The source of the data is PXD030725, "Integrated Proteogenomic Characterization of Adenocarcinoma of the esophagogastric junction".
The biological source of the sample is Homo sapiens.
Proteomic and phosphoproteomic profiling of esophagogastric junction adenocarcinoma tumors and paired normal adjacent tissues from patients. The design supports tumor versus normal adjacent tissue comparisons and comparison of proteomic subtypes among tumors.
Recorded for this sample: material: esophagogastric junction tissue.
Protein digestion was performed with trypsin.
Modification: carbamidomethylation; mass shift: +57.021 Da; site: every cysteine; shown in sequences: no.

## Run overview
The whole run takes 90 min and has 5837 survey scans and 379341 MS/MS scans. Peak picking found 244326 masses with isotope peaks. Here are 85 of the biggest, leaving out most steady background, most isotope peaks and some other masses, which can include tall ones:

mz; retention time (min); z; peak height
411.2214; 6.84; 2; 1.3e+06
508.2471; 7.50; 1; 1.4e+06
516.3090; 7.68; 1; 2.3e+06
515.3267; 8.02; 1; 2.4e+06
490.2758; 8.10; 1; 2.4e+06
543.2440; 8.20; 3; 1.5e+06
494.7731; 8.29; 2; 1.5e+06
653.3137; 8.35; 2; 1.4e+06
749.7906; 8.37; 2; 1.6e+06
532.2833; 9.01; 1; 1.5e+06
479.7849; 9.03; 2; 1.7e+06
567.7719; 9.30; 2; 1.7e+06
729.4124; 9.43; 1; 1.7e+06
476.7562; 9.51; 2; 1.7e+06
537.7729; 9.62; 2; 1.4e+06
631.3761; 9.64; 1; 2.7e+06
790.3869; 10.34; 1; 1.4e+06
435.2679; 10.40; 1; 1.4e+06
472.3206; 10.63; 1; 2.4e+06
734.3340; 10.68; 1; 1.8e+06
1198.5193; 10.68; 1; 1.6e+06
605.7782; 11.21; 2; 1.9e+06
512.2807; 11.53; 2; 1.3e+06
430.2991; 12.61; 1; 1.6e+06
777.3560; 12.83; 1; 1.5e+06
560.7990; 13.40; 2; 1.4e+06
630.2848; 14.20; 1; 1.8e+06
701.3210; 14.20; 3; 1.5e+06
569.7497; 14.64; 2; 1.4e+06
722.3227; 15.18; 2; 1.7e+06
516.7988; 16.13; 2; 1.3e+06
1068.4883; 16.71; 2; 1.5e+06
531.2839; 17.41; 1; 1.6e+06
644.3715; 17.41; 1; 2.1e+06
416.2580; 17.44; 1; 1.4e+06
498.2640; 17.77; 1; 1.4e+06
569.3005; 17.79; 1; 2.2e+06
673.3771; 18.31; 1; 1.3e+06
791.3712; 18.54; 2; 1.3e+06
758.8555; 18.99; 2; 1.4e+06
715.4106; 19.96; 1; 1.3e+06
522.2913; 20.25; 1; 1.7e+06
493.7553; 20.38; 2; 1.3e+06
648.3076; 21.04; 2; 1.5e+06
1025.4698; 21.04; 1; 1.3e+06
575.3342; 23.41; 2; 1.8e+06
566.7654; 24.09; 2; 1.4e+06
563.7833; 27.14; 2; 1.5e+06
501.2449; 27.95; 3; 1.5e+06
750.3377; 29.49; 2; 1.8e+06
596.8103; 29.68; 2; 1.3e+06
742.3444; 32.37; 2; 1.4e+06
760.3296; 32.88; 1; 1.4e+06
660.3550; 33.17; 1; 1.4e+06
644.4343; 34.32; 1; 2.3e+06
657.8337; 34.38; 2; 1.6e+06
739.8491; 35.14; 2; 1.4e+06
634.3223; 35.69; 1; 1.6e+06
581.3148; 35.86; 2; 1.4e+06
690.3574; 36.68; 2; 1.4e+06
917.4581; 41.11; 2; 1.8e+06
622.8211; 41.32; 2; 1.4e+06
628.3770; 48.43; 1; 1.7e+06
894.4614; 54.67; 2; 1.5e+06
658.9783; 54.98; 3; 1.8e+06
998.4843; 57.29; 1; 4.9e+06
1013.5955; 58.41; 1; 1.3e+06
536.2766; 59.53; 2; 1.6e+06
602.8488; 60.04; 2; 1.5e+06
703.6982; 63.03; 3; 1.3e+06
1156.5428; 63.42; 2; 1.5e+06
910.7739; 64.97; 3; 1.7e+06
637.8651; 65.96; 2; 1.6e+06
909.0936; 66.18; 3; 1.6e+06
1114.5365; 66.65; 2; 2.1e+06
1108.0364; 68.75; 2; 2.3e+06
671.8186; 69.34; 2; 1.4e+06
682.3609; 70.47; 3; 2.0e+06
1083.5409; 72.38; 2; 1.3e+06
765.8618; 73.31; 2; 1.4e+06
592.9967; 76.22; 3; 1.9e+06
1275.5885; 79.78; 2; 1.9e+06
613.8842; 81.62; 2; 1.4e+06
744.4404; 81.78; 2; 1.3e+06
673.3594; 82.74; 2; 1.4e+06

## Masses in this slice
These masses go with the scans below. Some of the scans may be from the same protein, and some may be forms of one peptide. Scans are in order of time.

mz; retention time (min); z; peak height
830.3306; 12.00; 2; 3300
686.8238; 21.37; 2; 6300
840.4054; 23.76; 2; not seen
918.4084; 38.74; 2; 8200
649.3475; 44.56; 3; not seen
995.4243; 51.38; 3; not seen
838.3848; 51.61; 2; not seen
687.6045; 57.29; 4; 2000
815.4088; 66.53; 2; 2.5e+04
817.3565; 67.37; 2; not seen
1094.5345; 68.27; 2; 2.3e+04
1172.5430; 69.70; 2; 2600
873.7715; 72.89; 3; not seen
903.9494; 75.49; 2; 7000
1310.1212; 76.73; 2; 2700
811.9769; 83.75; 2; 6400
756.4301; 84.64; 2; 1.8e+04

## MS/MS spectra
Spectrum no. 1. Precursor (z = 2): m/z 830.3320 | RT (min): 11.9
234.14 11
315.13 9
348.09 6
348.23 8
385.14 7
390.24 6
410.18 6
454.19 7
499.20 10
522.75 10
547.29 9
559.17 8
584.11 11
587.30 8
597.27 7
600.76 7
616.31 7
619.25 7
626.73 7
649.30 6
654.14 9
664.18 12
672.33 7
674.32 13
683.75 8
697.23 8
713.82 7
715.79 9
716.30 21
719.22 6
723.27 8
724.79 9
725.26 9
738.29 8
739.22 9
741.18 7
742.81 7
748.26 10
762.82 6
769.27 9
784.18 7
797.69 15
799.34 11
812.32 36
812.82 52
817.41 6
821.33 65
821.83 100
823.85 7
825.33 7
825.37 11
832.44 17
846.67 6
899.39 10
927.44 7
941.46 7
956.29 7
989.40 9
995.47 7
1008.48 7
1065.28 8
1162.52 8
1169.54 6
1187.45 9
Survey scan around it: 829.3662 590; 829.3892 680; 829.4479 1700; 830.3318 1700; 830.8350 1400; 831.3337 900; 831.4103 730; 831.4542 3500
ID: NDHDDDEDEEVISK (long shot, 30%); something unlisted (likely, 70%)
Annotated peaks: [(234.14, "y_2"), (715.79, "y_12^2"), (956.29, "b_8"), (748.26, "b_13-18^2"), (821.33, "precursor-18^2"), (821.83, "precursor-17^2")]

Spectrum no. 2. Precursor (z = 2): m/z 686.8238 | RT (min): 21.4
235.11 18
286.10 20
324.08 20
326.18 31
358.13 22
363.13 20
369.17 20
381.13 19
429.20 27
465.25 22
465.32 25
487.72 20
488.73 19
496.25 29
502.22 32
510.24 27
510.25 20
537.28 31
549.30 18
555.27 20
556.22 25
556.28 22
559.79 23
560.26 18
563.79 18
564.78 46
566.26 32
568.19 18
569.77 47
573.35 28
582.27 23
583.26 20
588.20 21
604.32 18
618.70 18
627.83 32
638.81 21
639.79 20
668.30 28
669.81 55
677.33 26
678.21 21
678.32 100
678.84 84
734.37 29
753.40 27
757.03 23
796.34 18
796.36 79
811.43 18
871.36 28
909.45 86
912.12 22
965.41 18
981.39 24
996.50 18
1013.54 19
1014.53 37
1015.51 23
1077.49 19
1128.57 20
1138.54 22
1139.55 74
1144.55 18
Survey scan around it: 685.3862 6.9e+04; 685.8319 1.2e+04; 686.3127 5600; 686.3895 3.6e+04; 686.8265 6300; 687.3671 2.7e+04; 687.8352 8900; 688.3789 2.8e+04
ID: YATQLQNTYDR (toss-up, 50%); something unlisted (toss-up, 50%)
Annotated peaks: [(668.30, "y_5"), (796.36, "y_6"), (909.45, "y_7"), (1138.54, "y_9"), (569.77, "y_9^2"), (235.11, "b_2"), (510.25, "y_8-18^2"), (678.32, "precursor-17^2")]

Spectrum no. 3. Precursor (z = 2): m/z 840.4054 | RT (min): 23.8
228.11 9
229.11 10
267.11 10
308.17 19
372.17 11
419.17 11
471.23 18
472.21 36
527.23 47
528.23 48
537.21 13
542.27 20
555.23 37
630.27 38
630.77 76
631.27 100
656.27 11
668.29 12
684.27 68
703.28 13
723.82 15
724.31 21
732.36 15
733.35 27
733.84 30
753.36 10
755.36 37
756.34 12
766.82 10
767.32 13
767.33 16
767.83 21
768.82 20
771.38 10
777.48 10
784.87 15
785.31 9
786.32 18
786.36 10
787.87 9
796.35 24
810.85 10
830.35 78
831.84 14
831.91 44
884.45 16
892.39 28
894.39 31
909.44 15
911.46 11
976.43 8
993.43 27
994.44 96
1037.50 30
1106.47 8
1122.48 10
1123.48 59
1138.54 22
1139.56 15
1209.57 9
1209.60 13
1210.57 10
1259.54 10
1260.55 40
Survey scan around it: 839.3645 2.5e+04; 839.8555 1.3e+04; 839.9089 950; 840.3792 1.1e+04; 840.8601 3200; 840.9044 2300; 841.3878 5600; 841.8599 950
ID: LGHYATQLQNTYDR (near certain, 99%)
Annotated peaks: [(668.29, "y_5"), (796.35, "y_6"), (909.44, "y_7"), (1037.50, "y_8"), (1138.54, "y_9"), (1209.57, "y_10"), (755.36, "y_12^2"), (308.17, "b_3"), (471.23, "b_4"), (542.27, "b_5"), (771.38, "b_7"), (884.45, "b_8"), (753.36, "b_13^2"), (1209.60, "b_11-18"), (1210.57, "b_11-17"), (831.91, "precursor-17^2")]

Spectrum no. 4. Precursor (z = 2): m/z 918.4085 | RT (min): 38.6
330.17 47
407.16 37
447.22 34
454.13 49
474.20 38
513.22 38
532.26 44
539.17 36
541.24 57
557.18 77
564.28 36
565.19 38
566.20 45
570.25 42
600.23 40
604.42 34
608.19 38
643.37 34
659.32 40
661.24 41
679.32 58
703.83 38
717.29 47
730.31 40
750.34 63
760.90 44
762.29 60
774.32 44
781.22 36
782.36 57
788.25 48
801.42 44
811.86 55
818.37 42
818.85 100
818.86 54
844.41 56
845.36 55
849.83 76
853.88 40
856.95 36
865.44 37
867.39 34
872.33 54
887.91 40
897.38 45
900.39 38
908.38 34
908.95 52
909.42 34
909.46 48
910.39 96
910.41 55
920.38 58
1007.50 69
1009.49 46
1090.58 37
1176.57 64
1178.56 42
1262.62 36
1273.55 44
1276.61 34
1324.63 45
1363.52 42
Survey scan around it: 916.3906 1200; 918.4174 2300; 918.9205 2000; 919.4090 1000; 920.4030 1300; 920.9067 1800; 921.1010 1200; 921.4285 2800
ID: EANN(+0.98)GSSPAGSLADAMSQK (very likely, 90%); EAN(+0.98)NGSSPAGSLADAMSQK (long shot, 5%)
Annotated peaks, taking the likeliest candidate: [(564.28, "y_5"), (679.32, "y_6"), (750.34, "y_7"), (1007.50, "y_10"), (1262.62, "y_13"), (703.83, "y_15^2"), (818.37, "y_17^2"), (853.88, "y_18^2"), (661.24, "b_7"), (845.36, "y_18-17^2"), (557.18, "b_6-17"), (818.86, "y_17^2+i")]

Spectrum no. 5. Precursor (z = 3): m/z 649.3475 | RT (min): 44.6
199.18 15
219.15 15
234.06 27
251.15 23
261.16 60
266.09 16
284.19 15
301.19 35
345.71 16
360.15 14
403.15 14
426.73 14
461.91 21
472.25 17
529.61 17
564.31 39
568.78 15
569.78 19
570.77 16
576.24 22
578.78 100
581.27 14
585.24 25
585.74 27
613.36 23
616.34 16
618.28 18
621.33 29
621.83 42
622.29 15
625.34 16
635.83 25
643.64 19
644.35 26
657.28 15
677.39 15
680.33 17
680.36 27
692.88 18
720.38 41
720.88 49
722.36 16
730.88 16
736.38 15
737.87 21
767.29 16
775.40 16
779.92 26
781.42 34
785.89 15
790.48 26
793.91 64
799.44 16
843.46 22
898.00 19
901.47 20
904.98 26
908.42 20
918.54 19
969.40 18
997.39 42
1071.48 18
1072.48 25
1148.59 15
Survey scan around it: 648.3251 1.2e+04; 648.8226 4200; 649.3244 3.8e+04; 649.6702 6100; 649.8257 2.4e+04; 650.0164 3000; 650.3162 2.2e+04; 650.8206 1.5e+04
ID: HLKPHWNDGAILGFVNK (near certain, 99%)
Annotated peaks: [(261.16, "y_2"), (564.31, "y_5"), (677.39, "y_6"), (790.48, "y_7"), (918.54, "y_9"), (904.98, "y_16^2"), (251.15, "b_2"), (613.36, "b_5"), (799.44, "b_6"), (578.78, "b_10^2"), (720.38, "b_13^2"), (793.91, "b_14^2"), (843.46, "b_15^2"), (775.40, "y_14-18^2"), (781.42, "b_6-18"), (569.78, "b_10-18^2"), (720.88, "b_13^2+i")]

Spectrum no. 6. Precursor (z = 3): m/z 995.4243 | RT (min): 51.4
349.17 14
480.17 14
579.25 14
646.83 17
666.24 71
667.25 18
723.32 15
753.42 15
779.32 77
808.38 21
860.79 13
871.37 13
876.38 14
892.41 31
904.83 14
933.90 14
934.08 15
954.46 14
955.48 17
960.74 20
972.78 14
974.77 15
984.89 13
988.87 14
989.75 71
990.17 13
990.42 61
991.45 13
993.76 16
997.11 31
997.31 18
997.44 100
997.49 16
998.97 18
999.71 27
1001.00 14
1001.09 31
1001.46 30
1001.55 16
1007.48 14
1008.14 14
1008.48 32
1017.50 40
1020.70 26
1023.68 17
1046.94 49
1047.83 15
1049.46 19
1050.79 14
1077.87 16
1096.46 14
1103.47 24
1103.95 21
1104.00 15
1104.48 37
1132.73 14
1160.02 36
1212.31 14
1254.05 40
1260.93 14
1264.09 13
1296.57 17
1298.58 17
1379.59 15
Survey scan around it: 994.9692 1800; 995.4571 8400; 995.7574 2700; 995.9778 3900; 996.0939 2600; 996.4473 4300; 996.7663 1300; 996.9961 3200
ID: NDYSGEILNNCCVMEYHQATGTLSAH (very likely, 90%)
Annotated peaks: [(723.32, "y_13^2"), (1046.94, "y_18^2"), (1103.47, "y_19^2"), (1160.02, "y_20^2"), (1296.57, "y_23^2"), (480.17, "b_4"), (666.24, "b_6"), (779.32, "b_7"), (892.41, "b_8"), (1379.59, "b_24^2"), (989.75, "precursor-17^3")]

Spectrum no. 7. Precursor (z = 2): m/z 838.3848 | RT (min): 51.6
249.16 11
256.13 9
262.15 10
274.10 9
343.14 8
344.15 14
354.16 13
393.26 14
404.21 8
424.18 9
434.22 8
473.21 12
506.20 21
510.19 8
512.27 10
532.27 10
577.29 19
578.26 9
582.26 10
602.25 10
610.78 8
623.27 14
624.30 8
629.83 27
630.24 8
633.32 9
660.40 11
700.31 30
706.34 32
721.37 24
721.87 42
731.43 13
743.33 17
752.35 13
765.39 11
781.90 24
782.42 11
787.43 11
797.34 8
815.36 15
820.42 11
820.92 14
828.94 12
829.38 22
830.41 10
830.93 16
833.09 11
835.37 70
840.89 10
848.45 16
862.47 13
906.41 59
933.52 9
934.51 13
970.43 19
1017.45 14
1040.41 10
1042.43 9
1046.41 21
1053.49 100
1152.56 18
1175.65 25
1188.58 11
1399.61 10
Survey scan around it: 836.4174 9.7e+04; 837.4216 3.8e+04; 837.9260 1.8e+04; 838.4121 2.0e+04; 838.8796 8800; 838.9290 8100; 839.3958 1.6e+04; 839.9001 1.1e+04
ID: YISCVFAEESDLSR (near certain, 99%)
Annotated peaks: [(262.15, "y_2"), (577.29, "y_5"), (706.34, "y_6"), (835.37, "y_7"), (906.41, "y_8"), (1053.49, "y_9"), (1152.56, "y_10"), (1399.61, "y_12"), (700.31, "y_12^2"), (623.27, "b_5"), (970.43, "b_8"), (506.20, "b_4-18"), (752.35, "b_6-18"), (249.16, "a_2"), (829.38, "precursor-18^2")]
Looks chimeric with: FSHEEIAMATVTALR (2+, m/z 838.42): y_6 660.40, b_6 743.33, y_8 862.47, y_9 933.52, y_11 1175.65

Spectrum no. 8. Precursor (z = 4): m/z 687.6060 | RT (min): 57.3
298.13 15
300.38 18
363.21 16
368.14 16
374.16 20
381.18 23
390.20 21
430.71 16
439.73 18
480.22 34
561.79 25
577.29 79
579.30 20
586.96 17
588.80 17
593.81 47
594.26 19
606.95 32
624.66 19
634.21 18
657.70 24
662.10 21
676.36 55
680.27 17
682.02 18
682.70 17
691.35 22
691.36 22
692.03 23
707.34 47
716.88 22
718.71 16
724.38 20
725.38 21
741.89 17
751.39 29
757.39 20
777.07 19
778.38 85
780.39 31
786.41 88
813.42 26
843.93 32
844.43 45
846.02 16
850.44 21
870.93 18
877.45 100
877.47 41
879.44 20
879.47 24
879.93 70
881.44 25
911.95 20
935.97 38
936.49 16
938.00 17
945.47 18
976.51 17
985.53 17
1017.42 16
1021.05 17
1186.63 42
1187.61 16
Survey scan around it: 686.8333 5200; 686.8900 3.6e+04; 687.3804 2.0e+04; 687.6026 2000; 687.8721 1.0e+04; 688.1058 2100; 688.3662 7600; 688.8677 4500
ID: NDHINLAVLADAEGKPYLHVSVESR (near certain, 99%)
Annotated peaks: [(577.29, "y_5"), (676.36, "y_6"), (813.42, "y_7"), (1186.63, "y_10"), (593.81, "y_10^2"), (786.41, "y_14^2"), (843.93, "y_15^2"), (879.44, "y_16^2"), (985.53, "y_18^2"), (1021.05, "y_19^2"), (718.71, "y_20^3"), (480.22, "b_4"), (594.26, "b_5"), (707.34, "b_6"), (778.38, "b_7"), (877.45, "b_8"), (588.80, "b_11^2"), (691.36, "b_19^3"), (724.38, "b_20^3"), (374.16, "y_3-17"), (741.89, "y_13-18^2"), (870.93, "y_16-17^2"), (976.51, "y_18-18^2"), (381.18, "b_7-17^2"), (430.71, "b_8-17^2"), (844.43, "y_15^2+i")]

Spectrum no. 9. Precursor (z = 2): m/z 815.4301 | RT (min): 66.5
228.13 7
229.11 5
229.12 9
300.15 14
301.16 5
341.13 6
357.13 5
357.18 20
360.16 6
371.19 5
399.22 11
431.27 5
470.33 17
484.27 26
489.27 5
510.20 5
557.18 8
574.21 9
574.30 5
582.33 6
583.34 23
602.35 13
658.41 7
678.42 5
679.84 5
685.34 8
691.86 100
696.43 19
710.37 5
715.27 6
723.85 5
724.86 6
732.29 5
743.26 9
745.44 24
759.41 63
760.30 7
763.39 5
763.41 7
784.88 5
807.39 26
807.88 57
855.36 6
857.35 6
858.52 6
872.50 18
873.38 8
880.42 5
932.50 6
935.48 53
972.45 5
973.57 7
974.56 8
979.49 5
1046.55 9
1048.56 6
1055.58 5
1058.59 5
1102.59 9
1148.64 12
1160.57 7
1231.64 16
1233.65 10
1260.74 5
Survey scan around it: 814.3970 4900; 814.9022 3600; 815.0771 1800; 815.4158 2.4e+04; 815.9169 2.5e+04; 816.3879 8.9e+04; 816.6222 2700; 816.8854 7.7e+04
ID: DIAVEEDLSSTPLLK (near certain, 99%)
Annotated peaks: [(470.33, "y_4"), (658.41, "y_6"), (745.44, "y_7"), (858.52, "y_8"), (973.57, "y_9"), (1102.59, "y_10"), (1231.64, "y_11"), (229.12, "b_2"), (300.15, "b_3"), (399.22, "b_4"), (972.45, "b_9")]

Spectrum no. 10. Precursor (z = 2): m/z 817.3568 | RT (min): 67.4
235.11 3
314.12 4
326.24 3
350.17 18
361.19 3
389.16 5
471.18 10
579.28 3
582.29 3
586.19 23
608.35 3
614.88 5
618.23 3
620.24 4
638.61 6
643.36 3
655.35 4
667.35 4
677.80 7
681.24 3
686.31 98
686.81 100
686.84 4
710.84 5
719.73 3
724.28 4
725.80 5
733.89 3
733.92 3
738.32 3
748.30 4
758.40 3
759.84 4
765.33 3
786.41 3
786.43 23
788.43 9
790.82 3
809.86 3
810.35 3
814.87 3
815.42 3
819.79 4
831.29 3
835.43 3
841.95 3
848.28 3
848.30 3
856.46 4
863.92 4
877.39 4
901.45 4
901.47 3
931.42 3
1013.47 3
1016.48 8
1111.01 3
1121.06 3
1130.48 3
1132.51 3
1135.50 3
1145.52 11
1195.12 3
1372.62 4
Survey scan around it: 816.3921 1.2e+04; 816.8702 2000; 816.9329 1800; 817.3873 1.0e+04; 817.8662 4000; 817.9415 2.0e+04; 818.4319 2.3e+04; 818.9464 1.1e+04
ID: DFPEEDDPTNWLR (near certain, 99%)
Annotated peaks: [(786.43, "y_6"), (901.45, "y_7"), (1016.48, "y_8"), (1145.52, "y_9"), (686.31, "y_11^2"), (759.84, "y_12^2"), (618.23, "b_5"), (848.30, "b_7"), (677.80, "y_11-17^2"), (471.18, "b_4-18"), (235.11, "a_2"), (686.81, "y_11^2+i")]

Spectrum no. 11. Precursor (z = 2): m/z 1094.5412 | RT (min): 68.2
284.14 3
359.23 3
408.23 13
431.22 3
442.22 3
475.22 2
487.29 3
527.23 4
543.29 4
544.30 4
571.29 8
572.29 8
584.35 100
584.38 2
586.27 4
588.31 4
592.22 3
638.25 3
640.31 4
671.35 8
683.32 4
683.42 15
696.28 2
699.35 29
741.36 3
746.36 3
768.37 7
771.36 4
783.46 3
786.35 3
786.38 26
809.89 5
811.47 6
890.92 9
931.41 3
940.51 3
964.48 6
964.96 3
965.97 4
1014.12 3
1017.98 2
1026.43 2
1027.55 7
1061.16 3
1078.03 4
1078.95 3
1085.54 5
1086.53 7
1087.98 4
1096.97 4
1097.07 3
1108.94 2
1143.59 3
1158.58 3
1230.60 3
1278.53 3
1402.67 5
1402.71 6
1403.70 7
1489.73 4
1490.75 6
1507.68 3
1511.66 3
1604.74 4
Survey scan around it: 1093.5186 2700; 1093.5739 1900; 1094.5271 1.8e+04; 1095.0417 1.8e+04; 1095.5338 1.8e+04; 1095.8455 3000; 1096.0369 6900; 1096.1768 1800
ID: IFFYQSPYDSEQVPQALR (near certain, 99%)
Annotated peaks: [(359.23, "y_3"), (487.29, "y_4"), (584.35, "y_5"), (683.42, "y_6"), (811.47, "y_7"), (940.51, "y_8"), (1027.55, "y_9"), (1402.71, "y_12"), (1489.73, "y_13"), (890.92, "y_15^2"), (964.48, "y_16^2"), (408.23, "b_3"), (571.29, "b_4"), (699.35, "b_5"), (786.38, "b_6"), (1604.74, "b_13"), (768.37, "b_6-18"), (543.29, "a_4"), (671.35, "a_5"), (1085.54, "precursor-18^2"), (592.22, "int PYDSE")]

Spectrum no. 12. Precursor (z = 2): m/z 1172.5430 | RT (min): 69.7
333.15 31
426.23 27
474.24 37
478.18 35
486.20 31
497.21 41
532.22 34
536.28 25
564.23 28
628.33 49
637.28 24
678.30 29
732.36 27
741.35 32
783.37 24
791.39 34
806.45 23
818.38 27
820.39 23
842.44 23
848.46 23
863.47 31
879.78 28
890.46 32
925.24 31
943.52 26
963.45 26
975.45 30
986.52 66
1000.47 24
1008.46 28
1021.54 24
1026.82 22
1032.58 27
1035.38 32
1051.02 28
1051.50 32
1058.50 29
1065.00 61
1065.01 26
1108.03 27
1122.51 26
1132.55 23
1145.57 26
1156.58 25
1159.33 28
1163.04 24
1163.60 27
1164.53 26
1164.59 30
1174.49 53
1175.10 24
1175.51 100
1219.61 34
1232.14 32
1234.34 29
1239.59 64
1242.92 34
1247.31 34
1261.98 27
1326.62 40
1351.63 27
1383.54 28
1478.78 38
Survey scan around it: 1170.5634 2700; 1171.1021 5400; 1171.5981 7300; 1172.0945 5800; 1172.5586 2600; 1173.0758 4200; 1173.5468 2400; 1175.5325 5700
ID: no reliable match

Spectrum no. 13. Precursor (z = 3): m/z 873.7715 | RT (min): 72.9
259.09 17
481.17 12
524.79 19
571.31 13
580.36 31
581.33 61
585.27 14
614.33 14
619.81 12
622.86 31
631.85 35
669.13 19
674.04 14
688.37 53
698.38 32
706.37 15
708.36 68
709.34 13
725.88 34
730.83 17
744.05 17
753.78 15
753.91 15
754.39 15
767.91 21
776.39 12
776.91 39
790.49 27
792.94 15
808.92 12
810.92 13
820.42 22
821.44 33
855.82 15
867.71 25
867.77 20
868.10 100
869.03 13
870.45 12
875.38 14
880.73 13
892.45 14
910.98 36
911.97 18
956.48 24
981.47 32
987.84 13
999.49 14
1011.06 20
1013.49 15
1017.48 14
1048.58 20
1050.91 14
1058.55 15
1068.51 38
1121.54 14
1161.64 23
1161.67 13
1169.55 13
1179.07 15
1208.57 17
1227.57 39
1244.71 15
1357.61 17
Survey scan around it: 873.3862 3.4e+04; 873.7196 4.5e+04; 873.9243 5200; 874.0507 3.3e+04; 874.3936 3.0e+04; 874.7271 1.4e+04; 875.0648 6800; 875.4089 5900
ID: LRPAAAPLEELTMGTSCLPDTFTK (very likely, 90%)
Annotated peaks: [(708.36, "y_6"), (821.44, "y_7"), (981.47, "y_8"), (1068.51, "y_9"), (1169.55, "y_10"), (585.27, "y_10^2"), (1357.61, "y_12"), (580.36, "b_6"), (790.49, "b_8"), (1048.58, "b_10"), (524.79, "b_10^2"), (1161.67, "b_11"), (581.33, "b_11^2"), (631.85, "b_12^2"), (725.88, "b_14^2"), (956.48, "b_18^2"), (1208.57, "y_11-18"), (1244.71, "b_12-18"), (622.86, "b_12-18^2"), (688.37, "b_13-18^2"), (767.91, "b_15-17^2"), (810.92, "b_16-18^2"), (867.77, "precursor-18^3"), (868.10, "precursor-17^3")]

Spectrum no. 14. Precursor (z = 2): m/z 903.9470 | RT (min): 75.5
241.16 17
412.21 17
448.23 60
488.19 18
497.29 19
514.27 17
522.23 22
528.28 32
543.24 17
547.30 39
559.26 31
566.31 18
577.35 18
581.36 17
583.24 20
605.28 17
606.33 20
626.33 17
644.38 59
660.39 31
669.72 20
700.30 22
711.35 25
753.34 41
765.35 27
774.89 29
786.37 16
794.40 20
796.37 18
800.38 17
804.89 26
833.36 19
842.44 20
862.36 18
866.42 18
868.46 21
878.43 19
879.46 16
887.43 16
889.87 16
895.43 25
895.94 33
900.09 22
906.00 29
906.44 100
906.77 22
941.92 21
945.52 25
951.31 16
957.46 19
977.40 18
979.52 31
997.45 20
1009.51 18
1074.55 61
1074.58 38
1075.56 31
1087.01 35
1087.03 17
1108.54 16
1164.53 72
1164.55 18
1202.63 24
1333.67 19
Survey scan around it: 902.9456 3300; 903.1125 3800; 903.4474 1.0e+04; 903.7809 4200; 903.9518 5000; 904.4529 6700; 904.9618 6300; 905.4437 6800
ID: VTWSMQEDGLLVLCR (near certain, 99%)
Annotated peaks: [(448.23, "y_3"), (547.30, "y_4"), (660.39, "y_5"), (945.52, "y_8"), (1074.55, "y_9"), (1202.63, "y_10"), (1333.67, "y_11"), (605.28, "b_5"), (862.36, "b_7"), (977.40, "b_8"), (895.43, "precursor-17^2")]

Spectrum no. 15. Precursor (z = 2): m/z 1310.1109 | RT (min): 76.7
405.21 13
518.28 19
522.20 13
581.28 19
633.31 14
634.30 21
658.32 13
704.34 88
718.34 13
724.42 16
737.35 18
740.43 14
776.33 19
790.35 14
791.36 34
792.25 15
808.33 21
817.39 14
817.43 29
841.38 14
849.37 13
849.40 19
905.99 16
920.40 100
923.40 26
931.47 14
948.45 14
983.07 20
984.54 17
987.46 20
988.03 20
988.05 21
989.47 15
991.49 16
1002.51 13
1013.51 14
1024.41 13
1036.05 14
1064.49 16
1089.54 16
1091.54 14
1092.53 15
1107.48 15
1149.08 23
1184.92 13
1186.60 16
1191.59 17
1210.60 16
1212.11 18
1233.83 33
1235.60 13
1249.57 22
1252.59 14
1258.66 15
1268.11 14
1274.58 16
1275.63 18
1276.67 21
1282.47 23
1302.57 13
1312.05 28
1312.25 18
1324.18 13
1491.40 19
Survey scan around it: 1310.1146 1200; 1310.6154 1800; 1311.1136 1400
ID: AESDFEQLPDDVAISANIADIEEK (very likely, 90%)
Annotated peaks: [(518.28, "y_4"), (633.31, "y_5"), (704.34, "y_6"), (817.43, "y_7"), (931.47, "y_8"), (1002.51, "y_9"), (1089.54, "y_10"), (1274.58, "y_23^2"), (920.40, "b_8")]

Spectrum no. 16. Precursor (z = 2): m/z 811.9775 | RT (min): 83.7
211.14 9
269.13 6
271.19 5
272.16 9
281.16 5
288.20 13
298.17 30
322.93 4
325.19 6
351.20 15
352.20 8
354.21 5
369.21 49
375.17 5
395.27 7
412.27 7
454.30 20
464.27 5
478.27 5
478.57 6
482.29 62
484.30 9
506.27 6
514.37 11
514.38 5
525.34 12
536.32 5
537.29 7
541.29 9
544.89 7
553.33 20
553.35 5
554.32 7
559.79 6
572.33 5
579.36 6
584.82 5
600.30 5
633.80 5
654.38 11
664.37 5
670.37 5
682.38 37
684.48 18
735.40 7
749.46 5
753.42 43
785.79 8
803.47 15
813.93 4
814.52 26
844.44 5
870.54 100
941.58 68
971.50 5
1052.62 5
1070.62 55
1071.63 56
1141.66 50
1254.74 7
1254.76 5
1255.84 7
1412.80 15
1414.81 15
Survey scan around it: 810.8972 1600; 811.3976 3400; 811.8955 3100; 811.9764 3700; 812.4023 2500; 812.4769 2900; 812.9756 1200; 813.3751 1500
ID: PLSALAEAGEAVLLLR (near certain, 99%)
Annotated peaks: [(288.20, "y_2"), (514.37, "y_4"), (684.48, "y_6"), (870.54, "y_8"), (941.58, "y_9"), (1070.62, "y_10"), (1141.66, "y_11"), (1254.74, "y_12"), (1412.80, "y_14"), (211.14, "b_2"), (298.17, "b_3"), (369.21, "b_4"), (482.29, "b_5"), (553.33, "b_6"), (682.38, "b_7"), (753.42, "b_8"), (1052.62, "y_10-18"), (654.38, "y_13-18^2"), (351.20, "b_4-18"), (664.37, "b_7-18"), (735.40, "b_8-18"), (454.30, "a_5"), (525.34, "a_6"), (803.47, "precursor-17^2"), (1071.63, "y_10+i")]

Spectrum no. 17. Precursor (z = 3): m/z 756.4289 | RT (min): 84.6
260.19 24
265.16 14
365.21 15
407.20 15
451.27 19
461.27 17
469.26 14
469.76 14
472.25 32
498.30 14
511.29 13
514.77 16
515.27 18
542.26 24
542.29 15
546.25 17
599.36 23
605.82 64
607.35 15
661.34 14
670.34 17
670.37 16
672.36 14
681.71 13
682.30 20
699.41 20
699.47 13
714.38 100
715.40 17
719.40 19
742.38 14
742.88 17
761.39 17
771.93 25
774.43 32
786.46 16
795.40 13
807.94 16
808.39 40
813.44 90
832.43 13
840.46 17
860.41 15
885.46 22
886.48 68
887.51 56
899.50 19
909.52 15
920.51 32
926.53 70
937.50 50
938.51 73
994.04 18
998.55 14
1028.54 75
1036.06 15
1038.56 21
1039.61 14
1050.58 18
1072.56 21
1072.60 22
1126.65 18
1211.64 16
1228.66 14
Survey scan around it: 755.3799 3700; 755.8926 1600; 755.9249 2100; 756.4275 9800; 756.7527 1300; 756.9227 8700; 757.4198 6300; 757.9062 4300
ID: IPFQVSLNEISLLVDTTHLK (near certain, 99%)
Annotated peaks: [(260.19, "y_2"), (498.30, "y_4"), (599.36, "y_5"), (714.38, "y_6"), (813.44, "y_7"), (926.53, "y_8"), (1039.61, "y_9"), (1126.65, "y_10"), (672.36, "b_6"), (899.50, "b_8"), (1028.54, "b_9"), (1228.66, "b_11"), (1211.64, "b_11-17")]

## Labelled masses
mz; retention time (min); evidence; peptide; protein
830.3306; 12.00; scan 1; NDHDDDEDEEVISK (only a guess); GTF3C1, if the peptide is right
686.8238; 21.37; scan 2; YATQLQNTYDR (only a guess); STAT5B, if the peptide is right
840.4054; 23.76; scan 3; LGHYATQLQNTYDR; STAT5B
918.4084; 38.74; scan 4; EANN(+0.98)GSSPAGSLADAMSQK (site uncertain); STAT5B
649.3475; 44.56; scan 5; HLKPHWNDGAILGFVNK; STAT5B
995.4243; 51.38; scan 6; NDYSGEILNNCCVMEYHQATGTLSAH; STAT5B
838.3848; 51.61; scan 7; YISCVFAEESDLSR; GTF3C1
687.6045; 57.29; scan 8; NDHINLAVLADAEGKPYLHVSVESR; KIAA2013
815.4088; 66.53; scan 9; DIAVEEDLSSTPLLK; NCF4
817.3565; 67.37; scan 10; DFPEEDDPTNWLR; NCF4
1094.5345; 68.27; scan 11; IFFYQSPYDSEQVPQALR; NCF4
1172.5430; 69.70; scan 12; unknown; -
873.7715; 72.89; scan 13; LRPAAAPLEELTMGTSCLPDTFTK; GTF3C1
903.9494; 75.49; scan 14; VTWSMQEDGLLVLCR; GTF3C1
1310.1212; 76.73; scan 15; AESDFEQLPDDVAISANIADIEEK; NCF4
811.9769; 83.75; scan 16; PLSALAEAGEAVLLLR; KIAA2013
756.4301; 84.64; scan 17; IPFQVSLNEISLLVDTTHLK; SENP7

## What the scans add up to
- Scans 3, 4, 5 and 6: 4 peptides of Signal transducer and activator of transcription 5B (STAT5B, P51692). These scans cover residues 87-100, 122-140, 390-415 and 584-600 of its 787 residues. Scan 2 may belong here too.
- Scans 7, 13 and 14: 3 peptides of General transcription factor 3C polypeptide 1 (GTF3C1, Q12789). These scans cover residues 428-441, 1263-1277 and 1688-1711 of its 2109 residues. Scan 1 may belong here too.
- Scans 8 and 16: 2 peptides of Uncharacterized protein KIAA2013 (KIAA2013, Q8IYS2). These scans cover residues 130-145 and 490-514 of its 634 residues.
- Scans 9, 10, 11 and 15: 4 peptides of Neutrophil cytosol factor 4 (NCF4, Q15080). These scans cover residues 9-32, 131-148, 229-241 and 254-268 of its 339 residues.